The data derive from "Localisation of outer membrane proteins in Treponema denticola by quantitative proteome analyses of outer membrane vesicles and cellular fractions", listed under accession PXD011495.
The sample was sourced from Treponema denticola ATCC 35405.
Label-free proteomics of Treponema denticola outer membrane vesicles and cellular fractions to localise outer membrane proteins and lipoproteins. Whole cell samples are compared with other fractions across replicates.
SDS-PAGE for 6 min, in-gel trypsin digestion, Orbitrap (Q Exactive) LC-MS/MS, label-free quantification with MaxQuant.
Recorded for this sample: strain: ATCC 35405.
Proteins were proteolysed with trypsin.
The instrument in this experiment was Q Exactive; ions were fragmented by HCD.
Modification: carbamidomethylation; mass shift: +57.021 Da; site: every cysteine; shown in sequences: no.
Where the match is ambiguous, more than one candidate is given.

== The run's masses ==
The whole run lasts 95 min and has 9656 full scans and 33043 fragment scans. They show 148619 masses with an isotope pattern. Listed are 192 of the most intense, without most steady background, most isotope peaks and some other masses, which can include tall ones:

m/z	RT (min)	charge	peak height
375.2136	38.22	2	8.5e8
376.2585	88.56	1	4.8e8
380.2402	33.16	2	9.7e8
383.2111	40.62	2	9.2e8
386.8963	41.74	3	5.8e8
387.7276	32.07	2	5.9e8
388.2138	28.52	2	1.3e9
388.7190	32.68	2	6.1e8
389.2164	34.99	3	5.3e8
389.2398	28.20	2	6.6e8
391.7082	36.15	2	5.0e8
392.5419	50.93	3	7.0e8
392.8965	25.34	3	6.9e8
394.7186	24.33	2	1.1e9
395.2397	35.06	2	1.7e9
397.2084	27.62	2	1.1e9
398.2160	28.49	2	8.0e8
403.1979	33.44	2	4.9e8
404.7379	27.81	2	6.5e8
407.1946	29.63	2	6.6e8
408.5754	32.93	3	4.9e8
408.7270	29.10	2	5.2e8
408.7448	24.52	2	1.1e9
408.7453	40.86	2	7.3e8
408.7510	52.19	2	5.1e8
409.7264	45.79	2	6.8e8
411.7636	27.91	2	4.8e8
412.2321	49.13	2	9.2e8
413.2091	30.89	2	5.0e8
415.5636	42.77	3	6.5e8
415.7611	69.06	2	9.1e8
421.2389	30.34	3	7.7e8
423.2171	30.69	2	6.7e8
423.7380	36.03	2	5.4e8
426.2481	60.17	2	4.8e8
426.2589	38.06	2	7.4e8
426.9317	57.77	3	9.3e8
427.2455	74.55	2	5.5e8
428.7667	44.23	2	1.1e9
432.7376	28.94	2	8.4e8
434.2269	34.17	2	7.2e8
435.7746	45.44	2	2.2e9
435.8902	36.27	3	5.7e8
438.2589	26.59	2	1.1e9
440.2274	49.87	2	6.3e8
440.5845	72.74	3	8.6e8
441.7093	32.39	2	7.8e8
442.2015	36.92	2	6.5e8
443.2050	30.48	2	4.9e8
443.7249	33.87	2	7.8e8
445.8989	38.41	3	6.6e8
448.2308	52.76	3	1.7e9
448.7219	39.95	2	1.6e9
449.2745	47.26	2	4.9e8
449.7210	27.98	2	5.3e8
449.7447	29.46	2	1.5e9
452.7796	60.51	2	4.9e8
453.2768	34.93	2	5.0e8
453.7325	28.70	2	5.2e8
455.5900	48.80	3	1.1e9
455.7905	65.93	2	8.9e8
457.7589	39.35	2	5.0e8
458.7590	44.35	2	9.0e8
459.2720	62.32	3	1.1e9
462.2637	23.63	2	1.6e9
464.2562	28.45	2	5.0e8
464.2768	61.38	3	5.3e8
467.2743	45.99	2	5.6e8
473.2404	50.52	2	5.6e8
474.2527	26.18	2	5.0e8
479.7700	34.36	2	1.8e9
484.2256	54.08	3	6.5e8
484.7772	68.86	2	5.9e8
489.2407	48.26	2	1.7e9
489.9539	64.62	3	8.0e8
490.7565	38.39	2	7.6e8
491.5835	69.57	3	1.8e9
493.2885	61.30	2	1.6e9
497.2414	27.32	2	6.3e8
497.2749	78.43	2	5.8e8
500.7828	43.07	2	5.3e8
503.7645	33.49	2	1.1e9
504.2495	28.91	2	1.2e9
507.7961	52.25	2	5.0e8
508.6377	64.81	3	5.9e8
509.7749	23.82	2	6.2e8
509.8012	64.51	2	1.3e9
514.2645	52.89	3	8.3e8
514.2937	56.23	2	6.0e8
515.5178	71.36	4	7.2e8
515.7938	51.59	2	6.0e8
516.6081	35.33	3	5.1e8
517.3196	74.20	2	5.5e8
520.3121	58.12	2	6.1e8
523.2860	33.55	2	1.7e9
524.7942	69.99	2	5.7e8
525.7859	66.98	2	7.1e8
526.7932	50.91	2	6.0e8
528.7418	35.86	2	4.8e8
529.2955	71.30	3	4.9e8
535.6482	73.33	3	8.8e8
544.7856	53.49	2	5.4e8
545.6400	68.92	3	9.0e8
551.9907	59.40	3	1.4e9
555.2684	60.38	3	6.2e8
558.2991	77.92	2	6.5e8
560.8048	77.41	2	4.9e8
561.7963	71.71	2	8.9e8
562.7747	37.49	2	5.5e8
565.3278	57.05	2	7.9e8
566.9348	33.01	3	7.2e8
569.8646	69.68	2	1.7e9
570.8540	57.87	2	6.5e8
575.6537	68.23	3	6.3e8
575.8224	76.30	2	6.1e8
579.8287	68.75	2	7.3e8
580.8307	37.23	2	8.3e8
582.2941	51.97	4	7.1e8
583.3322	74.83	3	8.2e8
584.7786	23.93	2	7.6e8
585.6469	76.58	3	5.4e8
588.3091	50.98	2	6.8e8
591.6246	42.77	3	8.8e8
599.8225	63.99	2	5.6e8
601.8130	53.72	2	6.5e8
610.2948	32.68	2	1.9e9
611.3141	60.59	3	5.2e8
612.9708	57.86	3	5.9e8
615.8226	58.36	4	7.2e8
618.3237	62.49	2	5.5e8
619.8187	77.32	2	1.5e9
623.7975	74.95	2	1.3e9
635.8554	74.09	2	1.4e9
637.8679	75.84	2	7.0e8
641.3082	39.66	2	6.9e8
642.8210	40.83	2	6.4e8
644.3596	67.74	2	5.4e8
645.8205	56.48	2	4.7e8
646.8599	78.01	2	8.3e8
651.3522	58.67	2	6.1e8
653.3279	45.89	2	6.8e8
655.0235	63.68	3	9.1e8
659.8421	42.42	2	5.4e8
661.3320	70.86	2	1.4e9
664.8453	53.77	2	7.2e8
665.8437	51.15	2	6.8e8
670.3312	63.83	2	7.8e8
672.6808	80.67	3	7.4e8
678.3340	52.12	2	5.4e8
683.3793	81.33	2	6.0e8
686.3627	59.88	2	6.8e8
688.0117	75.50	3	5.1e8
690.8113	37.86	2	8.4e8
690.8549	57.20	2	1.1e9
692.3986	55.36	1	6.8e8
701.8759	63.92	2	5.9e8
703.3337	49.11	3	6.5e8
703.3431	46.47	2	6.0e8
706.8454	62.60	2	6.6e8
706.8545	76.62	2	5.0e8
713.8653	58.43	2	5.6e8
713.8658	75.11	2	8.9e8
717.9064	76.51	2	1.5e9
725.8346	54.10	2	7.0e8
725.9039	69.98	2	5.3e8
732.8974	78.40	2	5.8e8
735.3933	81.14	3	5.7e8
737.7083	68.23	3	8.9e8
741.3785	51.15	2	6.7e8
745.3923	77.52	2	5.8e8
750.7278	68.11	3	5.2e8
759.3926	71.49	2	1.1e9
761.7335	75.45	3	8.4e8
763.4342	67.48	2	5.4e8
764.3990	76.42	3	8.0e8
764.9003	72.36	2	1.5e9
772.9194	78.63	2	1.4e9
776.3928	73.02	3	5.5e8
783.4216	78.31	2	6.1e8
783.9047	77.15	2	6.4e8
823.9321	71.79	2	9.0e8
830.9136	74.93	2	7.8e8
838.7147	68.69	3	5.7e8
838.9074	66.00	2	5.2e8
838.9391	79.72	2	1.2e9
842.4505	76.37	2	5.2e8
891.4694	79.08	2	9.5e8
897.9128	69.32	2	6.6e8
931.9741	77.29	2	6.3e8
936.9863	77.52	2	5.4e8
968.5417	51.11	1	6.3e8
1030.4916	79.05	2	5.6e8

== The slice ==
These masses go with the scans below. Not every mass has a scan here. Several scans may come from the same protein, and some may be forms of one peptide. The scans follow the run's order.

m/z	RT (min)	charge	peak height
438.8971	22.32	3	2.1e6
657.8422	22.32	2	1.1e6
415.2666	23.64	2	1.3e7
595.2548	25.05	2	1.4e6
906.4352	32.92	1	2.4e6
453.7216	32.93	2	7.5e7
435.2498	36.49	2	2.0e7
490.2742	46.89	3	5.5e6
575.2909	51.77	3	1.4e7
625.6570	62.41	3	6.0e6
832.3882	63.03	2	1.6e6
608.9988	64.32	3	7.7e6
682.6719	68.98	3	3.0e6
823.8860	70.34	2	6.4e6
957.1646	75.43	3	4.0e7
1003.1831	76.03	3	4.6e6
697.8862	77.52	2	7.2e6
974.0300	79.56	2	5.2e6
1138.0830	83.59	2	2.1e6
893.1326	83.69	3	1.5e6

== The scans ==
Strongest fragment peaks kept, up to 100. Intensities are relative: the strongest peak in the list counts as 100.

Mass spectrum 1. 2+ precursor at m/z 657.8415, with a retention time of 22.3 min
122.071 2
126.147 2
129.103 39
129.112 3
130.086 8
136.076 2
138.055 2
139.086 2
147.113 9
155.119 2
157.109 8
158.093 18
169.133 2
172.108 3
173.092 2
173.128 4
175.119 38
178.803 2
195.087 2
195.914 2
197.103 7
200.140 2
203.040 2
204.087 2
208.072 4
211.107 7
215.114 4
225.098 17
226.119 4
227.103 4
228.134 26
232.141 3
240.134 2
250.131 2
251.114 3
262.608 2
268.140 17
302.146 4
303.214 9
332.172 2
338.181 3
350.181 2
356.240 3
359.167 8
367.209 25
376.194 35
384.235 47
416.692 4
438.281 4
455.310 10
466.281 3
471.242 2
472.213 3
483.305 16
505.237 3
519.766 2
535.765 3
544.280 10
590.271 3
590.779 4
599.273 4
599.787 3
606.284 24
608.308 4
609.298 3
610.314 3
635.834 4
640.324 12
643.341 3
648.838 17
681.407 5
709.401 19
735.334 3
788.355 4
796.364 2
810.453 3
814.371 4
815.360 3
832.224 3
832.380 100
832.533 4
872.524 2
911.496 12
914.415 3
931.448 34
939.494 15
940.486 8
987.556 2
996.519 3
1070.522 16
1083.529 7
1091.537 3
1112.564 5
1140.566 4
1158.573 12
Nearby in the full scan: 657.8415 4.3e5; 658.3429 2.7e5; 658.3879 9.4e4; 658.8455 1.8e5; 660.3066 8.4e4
Leading candidate: VQRVPETEGSGR
Confidence in the match: secure, 99%
From: Peptide chain release factor 1 (prfA, Q73JU6)
What each peak is: 129.112 [immonium R]; 157.109 [y1-H2O]; 158.093 [y1-NH3]; 175.119 [y1]; 200.140 [a2]; 211.107 [b2-NH3]; 215.114 [y2-NH3]; 227.103 [int PE]; 228.134 [b2]; 232.141 [y2]; 302.146 [y3-NH3]; 356.240 [a3]; 359.167 [y4-NH3]; 367.209 [b3-NH3]; 376.194 [y4]; 384.235 [b3]; 416.692 [y8 2+]; 455.310 [a4]; 466.281 [b4-NH3]; 483.305 [b4]; 505.237 [y5]; 535.765 [y10-NH3 2+]; 544.280 [y10 2+]; 606.284 [y6]; 608.308 [y11 2+]; 648.838 [p-H2O 2+]; 681.407 [a6]; 709.401 [b6]; 735.334 [y7]; 810.453 [b7]; 814.371 [y8-H2O]; 815.360 [y8-NH3]; 832.380 [y8]; 911.496 [a8]; 914.415 [y9-NH3]; 931.448 [y9]; 939.494 [b8]; 996.519 [b9]; 1070.522 [y10-NH3]; 1112.564 [a11]; 1140.566 [b11]

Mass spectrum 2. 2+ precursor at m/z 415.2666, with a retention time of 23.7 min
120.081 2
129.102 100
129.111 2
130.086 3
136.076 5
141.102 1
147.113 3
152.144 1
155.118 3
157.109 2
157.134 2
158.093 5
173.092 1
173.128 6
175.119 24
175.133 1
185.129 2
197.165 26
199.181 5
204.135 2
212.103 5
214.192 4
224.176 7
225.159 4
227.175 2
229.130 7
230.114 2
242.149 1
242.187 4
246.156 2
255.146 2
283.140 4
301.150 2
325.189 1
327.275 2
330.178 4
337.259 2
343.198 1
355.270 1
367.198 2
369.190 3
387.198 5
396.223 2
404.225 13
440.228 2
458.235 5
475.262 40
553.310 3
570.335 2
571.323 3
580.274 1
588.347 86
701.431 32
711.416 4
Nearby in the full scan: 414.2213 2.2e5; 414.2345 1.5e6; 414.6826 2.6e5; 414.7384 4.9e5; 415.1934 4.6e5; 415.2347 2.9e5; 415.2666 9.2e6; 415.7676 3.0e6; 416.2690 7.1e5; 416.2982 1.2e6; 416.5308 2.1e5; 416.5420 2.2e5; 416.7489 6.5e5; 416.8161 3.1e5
Leading candidate: KIIAGTAR
Confidence in the match: secure, 99%
From: Large ribosomal subunit protein uL11 (rplK, P62443)
What each peak is: 157.109 [y1-H2O]; 157.134 [int IA-CO]; 158.093 [y1-NH3]; 173.092 [int TA]; 175.119 [y1]; 185.129 [int IA]; 199.181 [int II-CO]; 212.103 [int AGT-H2O]; 214.192 [a2]; 224.176 [b2-H2O]; 225.159 [b2-NH3]; 227.175 [int II]; 229.130 [y2-NH3]; 230.114 [int AGT]; 242.149 [int IAG]; 242.187 [b2]; 246.156 [y2]; 301.150 [int AGTA]; 327.275 [a3]; 330.178 [y3-NH3]; 337.259 [b3-H2O]; 343.198 [int IAGT]; 355.270 [b3]; 387.198 [y4-NH3]; 404.225 [y4]; 458.235 [y5-NH3]; 475.262 [y5]; 570.335 [y6-H2O]; 571.323 [y6-NH3]; 588.347 [y6]; 701.431 [y7]

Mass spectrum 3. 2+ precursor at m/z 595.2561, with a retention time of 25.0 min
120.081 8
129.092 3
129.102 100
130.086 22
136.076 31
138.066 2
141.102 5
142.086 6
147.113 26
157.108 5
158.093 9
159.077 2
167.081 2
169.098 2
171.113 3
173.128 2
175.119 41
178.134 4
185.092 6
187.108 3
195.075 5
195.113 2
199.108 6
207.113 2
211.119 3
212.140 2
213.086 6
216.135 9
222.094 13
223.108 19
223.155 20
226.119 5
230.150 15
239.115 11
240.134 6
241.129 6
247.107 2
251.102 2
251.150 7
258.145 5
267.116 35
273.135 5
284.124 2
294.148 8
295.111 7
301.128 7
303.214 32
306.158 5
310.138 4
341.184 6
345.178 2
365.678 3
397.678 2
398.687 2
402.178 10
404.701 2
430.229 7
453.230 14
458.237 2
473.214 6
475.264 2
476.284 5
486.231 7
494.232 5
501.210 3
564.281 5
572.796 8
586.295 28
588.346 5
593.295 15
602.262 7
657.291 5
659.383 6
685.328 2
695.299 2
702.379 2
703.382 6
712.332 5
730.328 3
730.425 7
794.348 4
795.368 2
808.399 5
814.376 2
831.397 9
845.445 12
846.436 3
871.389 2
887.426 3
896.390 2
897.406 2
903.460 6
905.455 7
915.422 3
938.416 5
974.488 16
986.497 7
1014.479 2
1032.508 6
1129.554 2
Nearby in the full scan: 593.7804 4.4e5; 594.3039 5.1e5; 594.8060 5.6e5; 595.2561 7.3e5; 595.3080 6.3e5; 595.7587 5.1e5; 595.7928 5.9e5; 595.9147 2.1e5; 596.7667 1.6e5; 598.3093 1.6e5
Leading candidate: MYTHYAEM(+15.99)K
Confidence in the match: favoured, 80%
From: Peptide chain release factor 1 (prfA, Q73JU6), if the peptide is right
What each peak is: 129.102 [y1-H2O]; 130.086 [y1-NH3]; 136.076 [immonium Y]; 147.113 [y1]; 230.150 [y2-CH4SO]; 267.116 [b4 2+]; 294.148 [y2]; 295.111 [b2]; 365.678 [y6-CH4SO 2+]; 397.678 [y6 2+]; 430.229 [y4-CH4SO]; 494.232 [y4]; 593.295 [y5-CH4SO]; 657.291 [y5]; 794.348 [y6]; 831.397 [y7-CH4SO]

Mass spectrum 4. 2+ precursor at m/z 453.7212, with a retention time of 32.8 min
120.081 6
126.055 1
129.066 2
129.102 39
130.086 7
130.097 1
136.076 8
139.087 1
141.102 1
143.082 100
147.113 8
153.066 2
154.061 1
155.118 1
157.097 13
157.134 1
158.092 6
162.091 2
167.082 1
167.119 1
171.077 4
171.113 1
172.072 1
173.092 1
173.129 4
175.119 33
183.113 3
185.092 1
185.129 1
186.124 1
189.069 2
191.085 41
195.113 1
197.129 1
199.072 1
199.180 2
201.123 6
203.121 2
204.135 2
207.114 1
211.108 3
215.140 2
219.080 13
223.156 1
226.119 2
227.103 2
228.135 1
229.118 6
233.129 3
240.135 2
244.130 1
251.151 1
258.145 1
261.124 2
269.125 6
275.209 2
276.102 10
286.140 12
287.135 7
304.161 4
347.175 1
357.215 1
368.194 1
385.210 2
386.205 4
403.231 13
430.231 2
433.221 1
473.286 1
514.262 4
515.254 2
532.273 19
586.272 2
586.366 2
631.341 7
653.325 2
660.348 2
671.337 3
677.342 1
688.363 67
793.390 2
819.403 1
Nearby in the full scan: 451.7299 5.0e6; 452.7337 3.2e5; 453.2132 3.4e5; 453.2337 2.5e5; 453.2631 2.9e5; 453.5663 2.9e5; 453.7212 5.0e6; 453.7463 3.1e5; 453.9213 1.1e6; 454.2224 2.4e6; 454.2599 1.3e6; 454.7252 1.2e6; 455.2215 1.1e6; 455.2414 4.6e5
Leading candidate: SMGVEVER
Confidence in the match: secure, 99%
From: Large ribosomal subunit protein uL11 (rplK, P62443)
What each peak is: 129.102 [int GV-CO]; 157.097 [int GV]; 158.092 [y1-NH3]; 175.119 [y1]; 189.069 [int MG]; 191.085 [a2]; 201.123 [int VE-CO]; 211.108 [int VE-H2O]; 219.080 [b2]; 229.118 [int VE]; 276.102 [b3]; 286.140 [int GVE]; 287.135 [y2-NH3]; 304.161 [y2]; 385.210 [int GVEV]; 386.205 [y3-NH3]; 403.231 [y3]; 514.262 [y4-H2O]; 532.273 [y4]; 631.341 [y5]; 671.337 [y6-NH3]; 688.363 [y6]; 819.403 [y7]

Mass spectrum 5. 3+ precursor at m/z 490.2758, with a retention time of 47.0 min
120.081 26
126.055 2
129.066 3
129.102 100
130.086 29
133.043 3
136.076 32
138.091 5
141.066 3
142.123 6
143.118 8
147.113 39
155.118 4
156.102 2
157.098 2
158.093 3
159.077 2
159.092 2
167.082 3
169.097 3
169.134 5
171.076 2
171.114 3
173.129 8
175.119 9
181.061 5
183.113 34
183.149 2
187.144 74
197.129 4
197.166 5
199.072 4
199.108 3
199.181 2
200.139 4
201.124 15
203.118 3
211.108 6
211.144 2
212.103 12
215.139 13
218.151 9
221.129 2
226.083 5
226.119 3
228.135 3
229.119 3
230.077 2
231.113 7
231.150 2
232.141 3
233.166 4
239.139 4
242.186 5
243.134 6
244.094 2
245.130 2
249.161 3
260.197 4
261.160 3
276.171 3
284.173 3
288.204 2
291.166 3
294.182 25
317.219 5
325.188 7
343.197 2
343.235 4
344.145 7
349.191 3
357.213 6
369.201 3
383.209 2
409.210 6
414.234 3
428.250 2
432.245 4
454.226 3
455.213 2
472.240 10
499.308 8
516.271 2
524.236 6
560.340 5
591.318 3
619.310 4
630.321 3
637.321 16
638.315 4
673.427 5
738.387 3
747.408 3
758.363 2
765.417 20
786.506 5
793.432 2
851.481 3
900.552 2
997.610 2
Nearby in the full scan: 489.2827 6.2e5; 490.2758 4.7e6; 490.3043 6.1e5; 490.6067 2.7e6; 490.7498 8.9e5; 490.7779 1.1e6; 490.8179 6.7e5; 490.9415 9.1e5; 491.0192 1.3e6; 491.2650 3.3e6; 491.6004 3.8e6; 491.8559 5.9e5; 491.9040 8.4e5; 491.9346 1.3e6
Leading candidate: EVENPNLIKDVAK
Confidence in the match: probable, 90%
From: Peptide chain release factor 1 (prfA, Q73JU6)
What each peak is: 129.102 [y1-H2O]; 130.086 [y1-NH3]; 147.113 [y1]; 200.139 [y2-H2O]; 201.124 [a2]; 211.108 [b2-H2O]; 218.151 [y2]; 229.119 [b2]; 317.219 [y3]; 414.234 [y4-H2O]; 432.245 [y4]; 499.308 [y9 2+]; 560.340 [y5]; 673.427 [y6]; 786.506 [y7]; 900.552 [y8]; 997.610 [y9]

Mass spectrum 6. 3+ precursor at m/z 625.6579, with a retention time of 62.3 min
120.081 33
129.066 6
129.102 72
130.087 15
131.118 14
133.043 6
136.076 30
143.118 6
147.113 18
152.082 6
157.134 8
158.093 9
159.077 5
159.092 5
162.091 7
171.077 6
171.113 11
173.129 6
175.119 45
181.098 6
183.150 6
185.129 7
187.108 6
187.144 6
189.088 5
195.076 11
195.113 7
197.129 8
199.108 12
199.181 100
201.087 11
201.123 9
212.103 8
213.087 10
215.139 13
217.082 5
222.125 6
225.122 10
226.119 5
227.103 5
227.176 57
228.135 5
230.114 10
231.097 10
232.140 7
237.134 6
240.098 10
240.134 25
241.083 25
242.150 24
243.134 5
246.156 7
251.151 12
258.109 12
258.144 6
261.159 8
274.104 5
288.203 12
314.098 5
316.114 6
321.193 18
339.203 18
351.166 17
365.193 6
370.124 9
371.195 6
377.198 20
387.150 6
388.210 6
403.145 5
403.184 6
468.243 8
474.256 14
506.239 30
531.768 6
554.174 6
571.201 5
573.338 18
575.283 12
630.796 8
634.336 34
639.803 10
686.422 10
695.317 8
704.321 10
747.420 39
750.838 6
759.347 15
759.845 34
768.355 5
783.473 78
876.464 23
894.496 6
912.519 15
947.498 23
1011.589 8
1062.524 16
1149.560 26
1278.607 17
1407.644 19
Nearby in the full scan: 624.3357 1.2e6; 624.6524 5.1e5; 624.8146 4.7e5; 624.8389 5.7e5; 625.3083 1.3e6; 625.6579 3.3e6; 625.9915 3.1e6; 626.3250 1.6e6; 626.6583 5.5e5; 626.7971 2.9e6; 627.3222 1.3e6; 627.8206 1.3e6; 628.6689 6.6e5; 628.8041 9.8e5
Leading candidate: LLIQEESDAELKEMAR
Confidence in the match: secure, 99%
From: Peptide chain release factor 1 (prfA, Q73JU6)
What each peak is: 158.093 [y1-NH3]; 175.119 [y1]; 189.088 [int ES-CO]; 199.181 [a2]; 201.087 [int AE]; 215.139 [int EL-CO]; 217.082 [int ES]; 225.122 [int EL-H2O]; 227.176 [b2]; 230.114 [int QE-CO]; 240.098 [int QE-H2O]; 240.134 [int KE-H2O]; 242.150 [int IQ]; 243.134 [int EL]; 246.156 [y2]; 258.109 [int QE]; 258.144 [int KE]; 274.104 [int SDA]; 316.114 [int DAE]; 371.195 [int IQE]; 377.198 [y3]; 387.150 [int QEE]; 403.145 [int ESDA]; 474.256 [y8 2+]; 506.239 [y4]; 531.768 [y9 2+]; 575.283 [y10 2+]; 630.796 [y11-H2O 2+]; 634.336 [y5]; 639.803 [y11 2+]; 695.317 [y12-H2O 2+]; 704.321 [y12 2+]; 747.420 [y6]; 759.347 [y13-H2O 2+]; 759.845 [y13-NH3 2+]; 768.355 [y13 2+]; 876.464 [y7]; 947.498 [y8]; 1062.524 [y9]; 1149.560 [y10]; 1278.607 [y11]; 1407.644 [y12]

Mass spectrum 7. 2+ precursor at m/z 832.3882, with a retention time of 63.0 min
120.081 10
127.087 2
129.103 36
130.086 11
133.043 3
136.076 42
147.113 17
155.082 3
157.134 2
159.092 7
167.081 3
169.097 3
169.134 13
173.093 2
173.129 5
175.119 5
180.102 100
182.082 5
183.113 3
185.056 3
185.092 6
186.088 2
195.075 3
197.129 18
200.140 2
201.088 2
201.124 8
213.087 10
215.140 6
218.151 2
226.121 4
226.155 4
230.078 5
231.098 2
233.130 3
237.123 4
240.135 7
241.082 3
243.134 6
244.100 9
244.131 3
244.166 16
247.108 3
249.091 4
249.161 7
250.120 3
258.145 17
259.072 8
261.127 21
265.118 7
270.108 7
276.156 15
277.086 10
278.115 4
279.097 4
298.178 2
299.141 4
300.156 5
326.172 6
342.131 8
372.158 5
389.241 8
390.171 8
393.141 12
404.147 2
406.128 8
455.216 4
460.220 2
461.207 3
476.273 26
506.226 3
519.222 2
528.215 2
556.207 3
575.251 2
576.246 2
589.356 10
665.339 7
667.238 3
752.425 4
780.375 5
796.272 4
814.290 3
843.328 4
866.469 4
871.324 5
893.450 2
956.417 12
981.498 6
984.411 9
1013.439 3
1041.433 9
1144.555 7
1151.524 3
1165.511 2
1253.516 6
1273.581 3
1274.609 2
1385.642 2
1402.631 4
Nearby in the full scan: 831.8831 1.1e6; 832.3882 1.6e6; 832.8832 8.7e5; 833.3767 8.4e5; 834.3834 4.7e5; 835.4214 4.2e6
Leading candidate: LM(+15.99)EEYDNYLSIEK isolated at M+1
Confidence in the match: secure, 99%
From: Peptide chain release factor 1 (prfA, Q73JU6)
What each peak is: 129.103 [y1-H2O]; 130.086 [y1-NH3]; 136.076 [immonium Y]; 147.113 [y1]; 197.129 [b2-CH4SO]; 233.130 [a2]; 258.145 [y2-H2O]; 261.127 [b2]; 276.156 [y2]; 326.172 [b3-CH4SO]; 372.158 [b3-H2O]; 389.241 [y3]; 390.171 [b3]; 393.141 [int YDN]; 406.128 [int M(+15.99)EE]; 455.216 [b4-CH4SO]; 476.273 [y4]; 506.226 [int DNYL]; 556.207 [int YDNY]; 589.356 [y5]; 752.425 [y6]; 866.469 [y7]; 981.498 [y8]; 1144.555 [y9]; 1402.631 [y11]

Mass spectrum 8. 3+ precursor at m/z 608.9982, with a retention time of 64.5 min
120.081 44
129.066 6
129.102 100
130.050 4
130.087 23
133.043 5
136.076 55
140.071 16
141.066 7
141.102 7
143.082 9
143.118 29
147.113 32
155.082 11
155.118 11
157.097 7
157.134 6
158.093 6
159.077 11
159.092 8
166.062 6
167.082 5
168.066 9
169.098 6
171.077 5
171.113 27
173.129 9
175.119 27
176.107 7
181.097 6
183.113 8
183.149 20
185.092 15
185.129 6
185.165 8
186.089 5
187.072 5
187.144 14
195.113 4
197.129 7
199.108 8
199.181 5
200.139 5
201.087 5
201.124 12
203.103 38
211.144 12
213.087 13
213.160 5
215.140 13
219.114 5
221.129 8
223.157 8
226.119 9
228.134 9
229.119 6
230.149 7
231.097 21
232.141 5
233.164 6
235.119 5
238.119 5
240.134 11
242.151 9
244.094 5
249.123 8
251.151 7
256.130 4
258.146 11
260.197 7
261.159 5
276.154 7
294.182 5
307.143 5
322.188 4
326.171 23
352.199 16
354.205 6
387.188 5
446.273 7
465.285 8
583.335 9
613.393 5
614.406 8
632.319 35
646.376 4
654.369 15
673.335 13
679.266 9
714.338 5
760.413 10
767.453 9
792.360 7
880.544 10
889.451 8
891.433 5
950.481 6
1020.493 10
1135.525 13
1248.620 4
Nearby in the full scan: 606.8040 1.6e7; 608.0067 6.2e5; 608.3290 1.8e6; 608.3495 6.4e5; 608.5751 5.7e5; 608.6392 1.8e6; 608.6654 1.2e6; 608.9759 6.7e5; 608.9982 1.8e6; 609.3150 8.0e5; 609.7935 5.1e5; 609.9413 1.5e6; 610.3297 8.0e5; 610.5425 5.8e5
Leading candidate: ITHIPTGLVVICQDEK isolated at M+2
Confidence in the match: probable, 90%
From: Peptide chain release factor 1 (prfA, Q73JU6)
What each peak is: 129.102 [y1-H2O]; 130.087 [y1-NH3]; 133.043 [immonium C(cam)]; 147.113 [y1]; 187.144 [a2]; 197.129 [b2-H2O]; 215.140 [b2]; 258.146 [y2-H2O]; 276.154 [y2]; 352.199 [b3]; 465.285 [b4]; 679.266 [y5]; 792.360 [y6]; 891.433 [y7]

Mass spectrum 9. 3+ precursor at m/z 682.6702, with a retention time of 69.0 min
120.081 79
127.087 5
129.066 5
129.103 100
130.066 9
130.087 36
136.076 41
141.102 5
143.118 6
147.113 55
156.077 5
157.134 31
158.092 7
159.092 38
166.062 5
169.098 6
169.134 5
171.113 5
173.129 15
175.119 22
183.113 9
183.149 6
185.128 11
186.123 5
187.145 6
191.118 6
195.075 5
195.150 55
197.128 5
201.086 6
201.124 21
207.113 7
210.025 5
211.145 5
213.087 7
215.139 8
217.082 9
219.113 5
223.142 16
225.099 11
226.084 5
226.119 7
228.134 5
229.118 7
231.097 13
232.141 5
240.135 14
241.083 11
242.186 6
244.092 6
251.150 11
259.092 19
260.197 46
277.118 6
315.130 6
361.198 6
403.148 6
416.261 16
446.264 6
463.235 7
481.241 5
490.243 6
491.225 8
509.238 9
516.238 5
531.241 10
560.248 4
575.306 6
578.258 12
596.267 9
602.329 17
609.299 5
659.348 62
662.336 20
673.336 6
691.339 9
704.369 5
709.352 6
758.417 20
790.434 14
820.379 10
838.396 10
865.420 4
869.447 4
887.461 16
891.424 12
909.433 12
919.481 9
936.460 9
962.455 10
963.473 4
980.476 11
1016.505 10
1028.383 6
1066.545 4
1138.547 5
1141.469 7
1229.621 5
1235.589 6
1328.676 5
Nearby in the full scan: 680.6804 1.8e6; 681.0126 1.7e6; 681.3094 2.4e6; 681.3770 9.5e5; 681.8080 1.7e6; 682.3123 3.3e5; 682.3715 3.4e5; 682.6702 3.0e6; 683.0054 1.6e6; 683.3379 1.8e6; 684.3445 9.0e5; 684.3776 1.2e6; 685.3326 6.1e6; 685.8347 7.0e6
Leading candidate: EELHSLEAAFEKSEADLK
Confidence in the match: secure, 99%
From: Peptide chain release factor 1 (prfA, Q73JU6)
What each peak is: 120.081 [immonium F]; 129.103 [y1-H2O]; 130.087 [y1-NH3]; 147.113 [y1]; 231.097 [a2]; 241.083 [b2-H2O]; 242.186 [y2-H2O]; 259.092 [b2]; 260.197 [y2]; 403.148 [int SEAD]; 446.264 [y4]; 481.241 [a4]; 491.225 [b4-H2O]; 509.238 [b4]; 575.306 [y5]; 578.258 [b5-H2O]; 596.267 [b5]; 662.336 [y6]; 691.339 [b6-H2O]; 709.352 [b6]; 790.434 [y7]; 820.379 [b7-H2O]; 838.396 [b7]; 891.424 [b8-H2O]; 909.433 [b8]; 919.481 [y8]; 962.455 [b9-H2O]; 980.476 [b9]; 1066.545 [y9]

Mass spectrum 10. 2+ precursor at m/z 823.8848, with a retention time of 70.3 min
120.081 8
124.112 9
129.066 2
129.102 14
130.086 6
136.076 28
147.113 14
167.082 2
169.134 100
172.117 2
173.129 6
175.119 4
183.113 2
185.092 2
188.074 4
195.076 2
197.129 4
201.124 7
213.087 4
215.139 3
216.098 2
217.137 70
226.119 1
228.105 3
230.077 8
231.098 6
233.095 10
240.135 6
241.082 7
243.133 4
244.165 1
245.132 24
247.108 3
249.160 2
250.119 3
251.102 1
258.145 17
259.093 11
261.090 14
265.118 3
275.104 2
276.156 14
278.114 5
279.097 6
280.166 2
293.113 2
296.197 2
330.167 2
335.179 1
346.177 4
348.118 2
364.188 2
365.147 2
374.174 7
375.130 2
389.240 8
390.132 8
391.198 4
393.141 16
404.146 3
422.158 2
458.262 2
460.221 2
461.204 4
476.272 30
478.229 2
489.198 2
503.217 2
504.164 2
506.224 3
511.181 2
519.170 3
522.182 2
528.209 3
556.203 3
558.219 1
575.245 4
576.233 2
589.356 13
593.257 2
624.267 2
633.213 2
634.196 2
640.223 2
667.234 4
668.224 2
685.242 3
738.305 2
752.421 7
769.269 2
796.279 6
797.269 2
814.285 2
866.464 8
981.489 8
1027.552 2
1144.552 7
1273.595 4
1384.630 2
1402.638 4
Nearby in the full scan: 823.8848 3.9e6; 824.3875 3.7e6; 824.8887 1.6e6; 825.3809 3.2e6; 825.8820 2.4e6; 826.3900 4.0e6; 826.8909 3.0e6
Leading candidate: LMEEYDNYLSIEK
Confidence in the match: secure, 99%
From: Peptide chain release factor 1 (prfA, Q73JU6)
What each peak is: 129.102 [y1-H2O]; 130.086 [y1-NH3]; 136.076 [immonium Y]; 147.113 [y1]; 173.129 [int LS-CO]; 183.113 [int LS-H2O]; 201.124 [int LS]; 215.139 [int IE-CO]; 217.137 [a2]; 230.077 [int DN]; 231.098 [int EE-CO]; 233.095 [int ME-CO]; 241.082 [int EE-H2O]; 243.133 [int IE]; 245.132 [b2]; 250.119 [int NY-CO]; 251.102 [int YD-CO]; 258.145 [y2-H2O]; 259.093 [int EE]; 261.090 [int ME]; 265.118 [int EY-CO]; 275.104 [int EY-H2O]; 276.156 [y2]; 278.114 [int NY]; 279.097 [int YD]; 293.113 [int EY]; 330.167 [int SIE]; 346.177 [a3]; 364.188 [int YLS]; 374.174 [b3]; 389.240 [y3]; 390.132 [int MEE]; 391.198 [int NYL]; 393.141 [int YDN]; 404.146 [int EEY-H2O]; 422.158 [int EEY]; 458.262 [y4-H2O]; 476.272 [y4]; 478.229 [int NYLS]; 503.217 [b4]; 506.224 [int DNYL]; 522.182 [int EYDN]; 556.203 [int YDNY]; 589.356 [y5]; 752.421 [y6]; 866.464 [y7]; 981.489 [y8]; 1144.552 [y9]; 1273.595 [y10]; 1384.630 [y11-H2O]; 1402.638 [y11]

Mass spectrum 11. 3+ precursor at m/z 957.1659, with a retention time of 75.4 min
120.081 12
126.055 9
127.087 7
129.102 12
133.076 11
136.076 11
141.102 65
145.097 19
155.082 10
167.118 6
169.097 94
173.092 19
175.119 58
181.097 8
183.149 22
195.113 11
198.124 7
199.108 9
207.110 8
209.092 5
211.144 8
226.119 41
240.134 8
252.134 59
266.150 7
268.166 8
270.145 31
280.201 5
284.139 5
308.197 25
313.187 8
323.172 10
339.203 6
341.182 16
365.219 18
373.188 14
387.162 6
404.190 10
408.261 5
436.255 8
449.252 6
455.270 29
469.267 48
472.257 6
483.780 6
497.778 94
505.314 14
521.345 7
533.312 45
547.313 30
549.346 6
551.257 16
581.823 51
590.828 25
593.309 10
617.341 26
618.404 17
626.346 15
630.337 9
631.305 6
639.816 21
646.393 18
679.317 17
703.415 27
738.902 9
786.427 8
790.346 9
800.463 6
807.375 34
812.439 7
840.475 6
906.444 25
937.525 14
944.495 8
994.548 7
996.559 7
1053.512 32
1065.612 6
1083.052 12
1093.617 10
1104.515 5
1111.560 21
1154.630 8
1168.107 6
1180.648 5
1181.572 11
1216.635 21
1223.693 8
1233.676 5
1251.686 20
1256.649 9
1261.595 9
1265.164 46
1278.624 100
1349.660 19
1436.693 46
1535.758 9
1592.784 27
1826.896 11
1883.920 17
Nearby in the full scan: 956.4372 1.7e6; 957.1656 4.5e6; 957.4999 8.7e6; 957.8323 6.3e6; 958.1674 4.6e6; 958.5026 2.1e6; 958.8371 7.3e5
Leading candidate: ATPAPPIGPALGPHGVSAPQFVQQFNDR
Confidence in the match: secure, 98%
From: Large ribosomal subunit protein uL11 (rplK, P62443)
What each peak is: 120.081 [immonium F]; 141.102 [int PA-CO]; 145.097 [a2]; 155.082 [b2-H2O]; 167.118 [int PP-CO]; 169.097 [int PA]; 173.092 [b2]; 175.119 [y1]; 181.097 [int TP-H2O]; 183.149 [int PI-CO]; 195.113 [int PP]; 198.124 [int PQ-CO]; 199.108 [int TP]; 211.144 [int PI]; 226.119 [int PQ]; 252.134 [b3-H2O]; 266.150 [int PAP]; 268.166 [int PIG]; 270.145 [b3]; 308.197 [int PPI]; 313.187 [a4]; 323.172 [b4-H2O]; 339.203 [int IGPA]; 341.182 [b4]; 365.219 [int PPIG]; 373.188 [int PQF]; 387.162 [y3-NH3]; 404.190 [y3]; 436.255 [int PIGPA]; 472.257 [int PQFV]; 533.312 [int PAPPIG]; 551.257 [y4]; 631.305 [y10-NH3 2+]; 639.816 [y10 2+]; 679.317 [y5]; 790.346 [y6-NH3]; 807.375 [y6]; 906.444 [y7]; 1053.512 [y8]; 1083.052 [y20 2+]; 1111.560 [y21 2+]; 1168.107 [y22 2+]; 1181.572 [y9]; 1216.635 [y23 2+]; 1256.649 [y24-NH3 2+]; 1261.595 [y10-NH3]; 1265.164 [y24 2+]; 1278.624 [y10]; 1349.660 [y11]; 1436.693 [y12]; 1535.758 [y13]; 1592.784 [y14]; 1826.896 [y16]; 1883.920 [y17]

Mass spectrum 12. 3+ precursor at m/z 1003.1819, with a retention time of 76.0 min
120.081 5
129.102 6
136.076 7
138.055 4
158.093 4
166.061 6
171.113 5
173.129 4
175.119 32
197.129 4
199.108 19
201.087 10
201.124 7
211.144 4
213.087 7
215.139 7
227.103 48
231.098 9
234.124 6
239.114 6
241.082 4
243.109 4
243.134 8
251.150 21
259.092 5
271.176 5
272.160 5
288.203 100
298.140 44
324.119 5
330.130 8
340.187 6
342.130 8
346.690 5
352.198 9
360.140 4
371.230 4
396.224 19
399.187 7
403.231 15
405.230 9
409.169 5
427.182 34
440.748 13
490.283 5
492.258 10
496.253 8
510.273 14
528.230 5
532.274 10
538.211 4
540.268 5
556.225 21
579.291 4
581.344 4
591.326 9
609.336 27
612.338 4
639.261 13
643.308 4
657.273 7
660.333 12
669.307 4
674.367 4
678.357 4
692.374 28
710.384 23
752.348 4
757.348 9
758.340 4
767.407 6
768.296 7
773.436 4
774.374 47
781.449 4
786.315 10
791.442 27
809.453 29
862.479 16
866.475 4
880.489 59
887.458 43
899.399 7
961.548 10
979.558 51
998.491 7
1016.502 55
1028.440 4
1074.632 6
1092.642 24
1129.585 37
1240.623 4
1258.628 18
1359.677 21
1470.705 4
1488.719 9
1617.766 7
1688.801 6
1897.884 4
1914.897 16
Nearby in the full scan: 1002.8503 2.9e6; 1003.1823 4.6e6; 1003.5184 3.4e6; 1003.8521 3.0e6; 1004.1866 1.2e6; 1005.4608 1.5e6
Leading candidate: IHTSAVTVAVLPEAEETEIEINQEDLR isolated at M+1
Confidence in the match: secure, 99%
From: Peptide chain release factor 1 (prfA, Q73JU6)
What each peak is: 158.093 [y1-NH3]; 171.113 [int AV]; 173.129 [int VT-CO]; 175.119 [y1]; 199.108 [int PE-CO]; 201.087 [int EA]; 201.124 [int VT]; 211.144 [int LP]; 213.087 [int ET-H2O]; 215.139 [int EI-CO]; 227.103 [int PE]; 231.098 [int ET]; 239.114 [int HT]; 241.082 [int EE-H2O]; 243.109 [int NQ]; 243.134 [int EI]; 251.150 [b2]; 259.092 [int EE]; 271.176 [y2-NH3]; 272.160 [int AVT]; 288.203 [y2]; 298.140 [int PEA]; 330.130 [int EAE]; 340.187 [int LPE]; 342.130 [int EET-H2O]; 346.690 [b7-H2O 2+]; 352.198 [b3]; 360.140 [int EET]; 371.230 [int AVTV]; 396.224 [b8-H2O 2+]; 403.231 [y3]; 405.230 [b8 2+]; 427.182 [int PEAE]; 440.748 [b9 2+]; 490.283 [b10 2+]; 492.258 [b5-H2O]; 510.273 [b5]; 532.274 [y4]; 556.225 [int PEAEE]; 581.344 [a6]; 591.326 [b6-H2O]; 609.336 [b6]; 643.308 [y5-NH3]; 657.273 [int PEAEET]; 660.333 [y5]; 692.374 [b7-H2O]; 710.384 [b7]; 757.348 [y6-NH3]; 774.374 [y6]; 791.442 [b8-H2O]; 809.453 [b8]; 862.479 [b9-H2O]; 880.489 [b9]; 887.458 [y7]; 961.548 [b10-H2O]; 979.558 [b10]; 998.491 [y8-H2O]; 1016.502 [y8]; 1074.632 [b11-H2O]; 1092.642 [b11]; 1129.585 [y9]; 1240.623 [y10-H2O]; 1258.628 [y10]; 1359.677 [y11]; 1470.705 [y12-H2O]; 1488.719 [y12]; 1617.766 [y13]; 1688.801 [y14]; 1897.884 [y16-NH3]; 1914.897 [y16]

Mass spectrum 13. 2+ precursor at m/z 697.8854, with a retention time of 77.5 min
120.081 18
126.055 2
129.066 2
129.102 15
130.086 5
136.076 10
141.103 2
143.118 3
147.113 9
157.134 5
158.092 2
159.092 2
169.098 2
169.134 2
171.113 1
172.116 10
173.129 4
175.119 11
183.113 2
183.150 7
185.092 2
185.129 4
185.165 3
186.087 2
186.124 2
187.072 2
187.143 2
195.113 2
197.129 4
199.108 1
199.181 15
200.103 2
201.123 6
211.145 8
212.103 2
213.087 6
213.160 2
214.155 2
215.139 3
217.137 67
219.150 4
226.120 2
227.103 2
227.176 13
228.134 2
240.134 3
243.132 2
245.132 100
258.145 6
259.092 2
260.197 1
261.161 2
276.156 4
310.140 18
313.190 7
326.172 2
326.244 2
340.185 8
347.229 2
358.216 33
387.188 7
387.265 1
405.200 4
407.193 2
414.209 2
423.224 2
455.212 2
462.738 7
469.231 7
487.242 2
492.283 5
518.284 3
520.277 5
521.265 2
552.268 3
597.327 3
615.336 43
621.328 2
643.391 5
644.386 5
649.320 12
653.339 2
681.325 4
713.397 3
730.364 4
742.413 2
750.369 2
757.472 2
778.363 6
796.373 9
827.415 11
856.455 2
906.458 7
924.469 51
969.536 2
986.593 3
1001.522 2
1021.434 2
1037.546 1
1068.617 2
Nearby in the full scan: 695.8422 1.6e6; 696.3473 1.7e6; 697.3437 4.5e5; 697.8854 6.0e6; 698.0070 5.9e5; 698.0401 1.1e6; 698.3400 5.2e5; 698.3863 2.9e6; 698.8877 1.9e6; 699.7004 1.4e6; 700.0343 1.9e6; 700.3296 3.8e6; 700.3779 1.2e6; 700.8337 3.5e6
Leading candidate: MLLIPPDPLEEK
Confidence in the match: secure, 99%
From: Peptide chain release factor 1 (prfA, Q73JU6)
What each peak is: 129.102 [y1-H2O]; 130.086 [y1-NH3]; 147.113 [y1]; 183.150 [int IP-CO]; 185.092 [int PD-CO]; 195.113 [int PP]; 199.181 [int LL-CO]; 211.145 [int IP]; 213.087 [int PD]; 215.139 [int LE-CO]; 217.137 [a2]; 227.176 [int LL]; 243.132 [int LE]; 245.132 [b2]; 258.145 [y2-H2O]; 259.092 [int EE]; 276.156 [y2]; 310.140 [int PPD]; 326.172 [int DPL]; 340.185 [int PLE]; 358.216 [b3]; 387.188 [y3-H2O]; 405.200 [y3]; 407.193 [int PPDP]; 414.209 [y7 2+]; 423.224 [int IPPD]; 455.212 [int DPLE]; 462.738 [y8 2+]; 469.231 [int PLEE]; 518.284 [y4]; 520.277 [int PPDPL]; 552.268 [int PDPLE]; 597.327 [y5-H2O]; 615.336 [y5]; 649.320 [int PPDPLE]; 730.364 [y6]; 827.415 [y7]; 906.458 [y8-H2O]; 924.469 [y8]; 1037.546 [y9]
Another precursor seems to contribute: LAQLPEGLFHPLTSLQSLK (3+, m/z 698.07): 185.129 [b2]; 260.197 [y2]; 313.190 [b3]; 347.229 [y3]; 969.536 [b9]; 986.593 [y9]

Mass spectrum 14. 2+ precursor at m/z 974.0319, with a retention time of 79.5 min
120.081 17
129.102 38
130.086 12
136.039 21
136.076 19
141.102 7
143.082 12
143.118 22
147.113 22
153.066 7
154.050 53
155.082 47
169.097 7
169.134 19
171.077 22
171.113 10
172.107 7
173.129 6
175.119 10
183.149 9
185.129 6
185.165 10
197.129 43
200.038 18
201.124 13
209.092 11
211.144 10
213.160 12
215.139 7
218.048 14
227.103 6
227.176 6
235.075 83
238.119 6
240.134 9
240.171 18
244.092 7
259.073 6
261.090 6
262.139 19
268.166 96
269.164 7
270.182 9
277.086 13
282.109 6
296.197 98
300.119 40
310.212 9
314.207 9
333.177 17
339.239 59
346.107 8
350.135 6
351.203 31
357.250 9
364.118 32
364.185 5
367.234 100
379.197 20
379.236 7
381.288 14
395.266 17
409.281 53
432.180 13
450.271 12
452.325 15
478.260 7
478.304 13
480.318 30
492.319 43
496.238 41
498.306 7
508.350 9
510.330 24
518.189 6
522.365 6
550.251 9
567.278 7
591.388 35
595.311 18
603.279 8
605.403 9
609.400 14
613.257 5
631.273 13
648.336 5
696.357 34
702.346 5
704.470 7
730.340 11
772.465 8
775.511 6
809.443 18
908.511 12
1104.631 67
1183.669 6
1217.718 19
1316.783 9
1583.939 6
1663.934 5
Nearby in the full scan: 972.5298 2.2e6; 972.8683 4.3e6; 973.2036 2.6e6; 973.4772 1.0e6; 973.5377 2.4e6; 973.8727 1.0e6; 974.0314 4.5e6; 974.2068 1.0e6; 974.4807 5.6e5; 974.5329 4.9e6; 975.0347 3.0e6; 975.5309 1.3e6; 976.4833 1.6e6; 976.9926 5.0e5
Leading candidate: SM(+15.99)EPGLVIPVVITVYADK
Confidence in the match: secure, 99%
From: Large ribosomal subunit protein uL11 (rplK, P62443)
What each peak is: 129.102 [y1-H2O]; 130.086 [y1-NH3]; 136.076 [immonium Y]; 147.113 [y1]; 171.077 [b2-CH4SO]; 235.075 [b2]; 262.139 [y2]; 268.166 [int PGL]; 270.182 [int GLV]; 296.197 [int PVV]; 300.119 [b3-CH4SO]; 310.212 [int VIP]; 314.207 [int VIT]; 333.177 [y3]; 346.107 [b3-H2O]; 350.135 [int YAD]; 364.118 [b3]; 364.185 [int TVY]; 367.234 [int PGLV]; 409.281 [int VIPV]; 480.318 [int PGLVI]; 496.238 [y4]; 510.330 [int PVVIT]; 518.189 [b5]; 567.278 [b6-CH4SO]; 595.311 [y5]; 603.279 [a6]; 609.400 [int PVVITV]; 613.257 [b6-H2O]; 631.273 [b6]; 696.357 [y6]; 702.346 [a7]; 730.340 [b7]; 809.443 [y7]; 908.511 [y8]; 1104.631 [y10]; 1217.718 [y11]; 1316.783 [y12]; 1583.939 [y15]

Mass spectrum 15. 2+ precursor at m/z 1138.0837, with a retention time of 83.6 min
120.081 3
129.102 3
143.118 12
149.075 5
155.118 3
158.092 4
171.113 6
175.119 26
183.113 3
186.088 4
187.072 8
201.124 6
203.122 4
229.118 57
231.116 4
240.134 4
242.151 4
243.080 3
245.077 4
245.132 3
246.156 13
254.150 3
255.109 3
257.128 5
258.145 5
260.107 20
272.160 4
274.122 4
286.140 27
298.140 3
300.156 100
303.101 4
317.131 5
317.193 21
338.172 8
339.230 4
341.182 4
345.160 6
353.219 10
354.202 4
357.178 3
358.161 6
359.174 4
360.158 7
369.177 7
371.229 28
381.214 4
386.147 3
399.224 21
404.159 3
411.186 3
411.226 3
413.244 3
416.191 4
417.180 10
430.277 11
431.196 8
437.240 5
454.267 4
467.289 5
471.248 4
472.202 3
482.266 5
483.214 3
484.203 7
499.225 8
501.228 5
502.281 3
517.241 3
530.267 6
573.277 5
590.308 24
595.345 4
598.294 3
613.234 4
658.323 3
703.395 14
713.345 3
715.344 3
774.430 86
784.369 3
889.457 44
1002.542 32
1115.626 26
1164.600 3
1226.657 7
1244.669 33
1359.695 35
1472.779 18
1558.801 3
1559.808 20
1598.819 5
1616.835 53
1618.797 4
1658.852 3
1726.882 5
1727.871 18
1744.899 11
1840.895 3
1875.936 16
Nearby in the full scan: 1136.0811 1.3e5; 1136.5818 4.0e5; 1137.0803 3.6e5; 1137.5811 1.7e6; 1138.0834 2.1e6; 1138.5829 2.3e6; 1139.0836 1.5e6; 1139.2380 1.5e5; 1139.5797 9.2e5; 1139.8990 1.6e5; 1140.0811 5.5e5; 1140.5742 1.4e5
Leading candidate: LDAVMQGSLDELIDALCIAAR isolated at M+1
Confidence in the match: secure, 99%
From: Peptide chain release factor 1 (prfA, Q73JU6)
What each peak is: 143.118 [int AV-CO]; 158.092 [y1-NH3]; 171.113 [int AV]; 175.119 [y1]; 186.088 [int QG]; 187.072 [int DA]; 201.124 [a2]; 203.122 [int VM-CO]; 229.118 [b2]; 231.116 [int VM]; 240.134 [int GSL-H2O]; 245.077 [int DE]; 246.156 [y2]; 258.145 [int GSL]; 260.107 [int MQ]; 272.160 [a3]; 274.122 [int LC]; 286.140 [int DAV]; 300.156 [b3]; 317.193 [y3]; 345.160 [int ALC]; 358.161 [int LDE]; 359.174 [int VMQ]; 371.229 [a4]; 381.214 [b4-H2O]; 399.224 [b4]; 404.159 [int MQGS]; 417.180 [int DAVM]; 430.277 [y4]; 471.248 [int LDEL]; 530.267 [b5]; 573.277 [y5-NH3]; 590.308 [y5]; 658.323 [b6]; 703.395 [y6]; 715.344 [b7]; 774.430 [y7]; 784.369 [b8-H2O]; 889.457 [y8]; 1002.542 [y9]; 1115.626 [y10]; 1226.657 [y11-H2O]; 1244.669 [y11]; 1359.695 [y12]; 1472.779 [y13]; 1559.808 [y14]; 1598.819 [y15-H2O]; 1616.835 [y15]; 1726.882 [y16-H2O]; 1727.871 [y16-NH3]; 1744.899 [y16]; 1875.936 [y17]

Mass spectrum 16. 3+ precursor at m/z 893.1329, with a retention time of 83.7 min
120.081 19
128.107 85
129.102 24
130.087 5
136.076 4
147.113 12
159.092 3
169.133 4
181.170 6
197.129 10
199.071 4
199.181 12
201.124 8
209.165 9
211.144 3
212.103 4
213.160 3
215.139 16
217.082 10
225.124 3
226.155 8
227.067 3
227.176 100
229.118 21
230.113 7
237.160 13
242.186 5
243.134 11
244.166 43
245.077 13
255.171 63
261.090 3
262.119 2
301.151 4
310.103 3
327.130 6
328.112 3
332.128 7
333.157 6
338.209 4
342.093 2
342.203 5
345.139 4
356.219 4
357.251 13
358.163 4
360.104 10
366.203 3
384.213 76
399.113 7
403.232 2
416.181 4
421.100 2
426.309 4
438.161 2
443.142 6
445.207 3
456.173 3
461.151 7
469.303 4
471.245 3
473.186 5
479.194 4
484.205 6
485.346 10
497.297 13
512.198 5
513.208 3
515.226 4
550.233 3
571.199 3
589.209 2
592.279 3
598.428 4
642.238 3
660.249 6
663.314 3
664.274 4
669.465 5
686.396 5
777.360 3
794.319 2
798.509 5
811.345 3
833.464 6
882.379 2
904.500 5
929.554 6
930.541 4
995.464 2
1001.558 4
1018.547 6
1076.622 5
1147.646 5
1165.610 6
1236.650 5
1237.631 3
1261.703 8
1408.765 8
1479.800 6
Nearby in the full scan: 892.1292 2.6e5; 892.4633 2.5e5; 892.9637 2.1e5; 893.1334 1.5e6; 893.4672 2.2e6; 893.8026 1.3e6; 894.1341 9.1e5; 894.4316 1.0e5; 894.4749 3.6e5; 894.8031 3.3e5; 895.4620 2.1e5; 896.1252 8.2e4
Leading candidate: no confident match

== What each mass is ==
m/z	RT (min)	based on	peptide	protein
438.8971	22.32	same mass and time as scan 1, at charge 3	VQRVPETEGSGR	prfA
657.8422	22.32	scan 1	VQRVPETEGSGR	prfA
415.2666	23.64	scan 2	KIIAGTAR	rplK
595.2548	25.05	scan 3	MYTHYAEM(+15.99)K (uncertain)	prfA, if the peptide is right
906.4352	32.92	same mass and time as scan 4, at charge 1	SMGVEVER	rplK
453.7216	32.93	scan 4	SMGVEVER	rplK
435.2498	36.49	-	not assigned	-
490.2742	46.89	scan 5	EVENPNLIKDVAK	prfA
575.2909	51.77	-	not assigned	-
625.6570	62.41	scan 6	LLIQEESDAELKEMAR	prfA
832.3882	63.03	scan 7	LM(+15.99)EEYDNYLSIEK isolated at M+1	prfA
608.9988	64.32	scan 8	ITHIPTGLVVICQDEK isolated at M+2	prfA
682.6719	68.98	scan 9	EELHSLEAAFEKSEADLK	prfA
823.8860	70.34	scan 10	LMEEYDNYLSIEK	prfA
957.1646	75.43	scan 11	ATPAPPIGPALGPHGVSAPQFVQQFNDR	rplK
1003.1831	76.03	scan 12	IHTSAVTVAVLPEAEETEIEINQEDLR isolated at M+1	prfA
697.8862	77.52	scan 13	MLLIPPDPLEEK	prfA
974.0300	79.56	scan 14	SM(+15.99)EPGLVIPVVITVYADK	rplK
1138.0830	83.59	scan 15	LDAVMQGSLDELIDALCIAAR isolated at M+1	prfA
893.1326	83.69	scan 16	not assigned	-

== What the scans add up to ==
- Scans 1, 5, 6, 7, 8, 9, 10, 12, 13 and 15: 9 peptides of Peptide chain release factor 1 (prfA, Q73JU6). These scans cover residues 18-30, 44-56, 63-108, 183-221, 244-259 and 327-347 of its 361 residues. Scan 3 may belong here too.
- Scans 2, 4, 11 and 14: 4 peptides of Large ribosomal subunit protein uL11 (rplK, P62443). These scans cover residues 19-46, 49-66 and 128-143 of its 143 residues.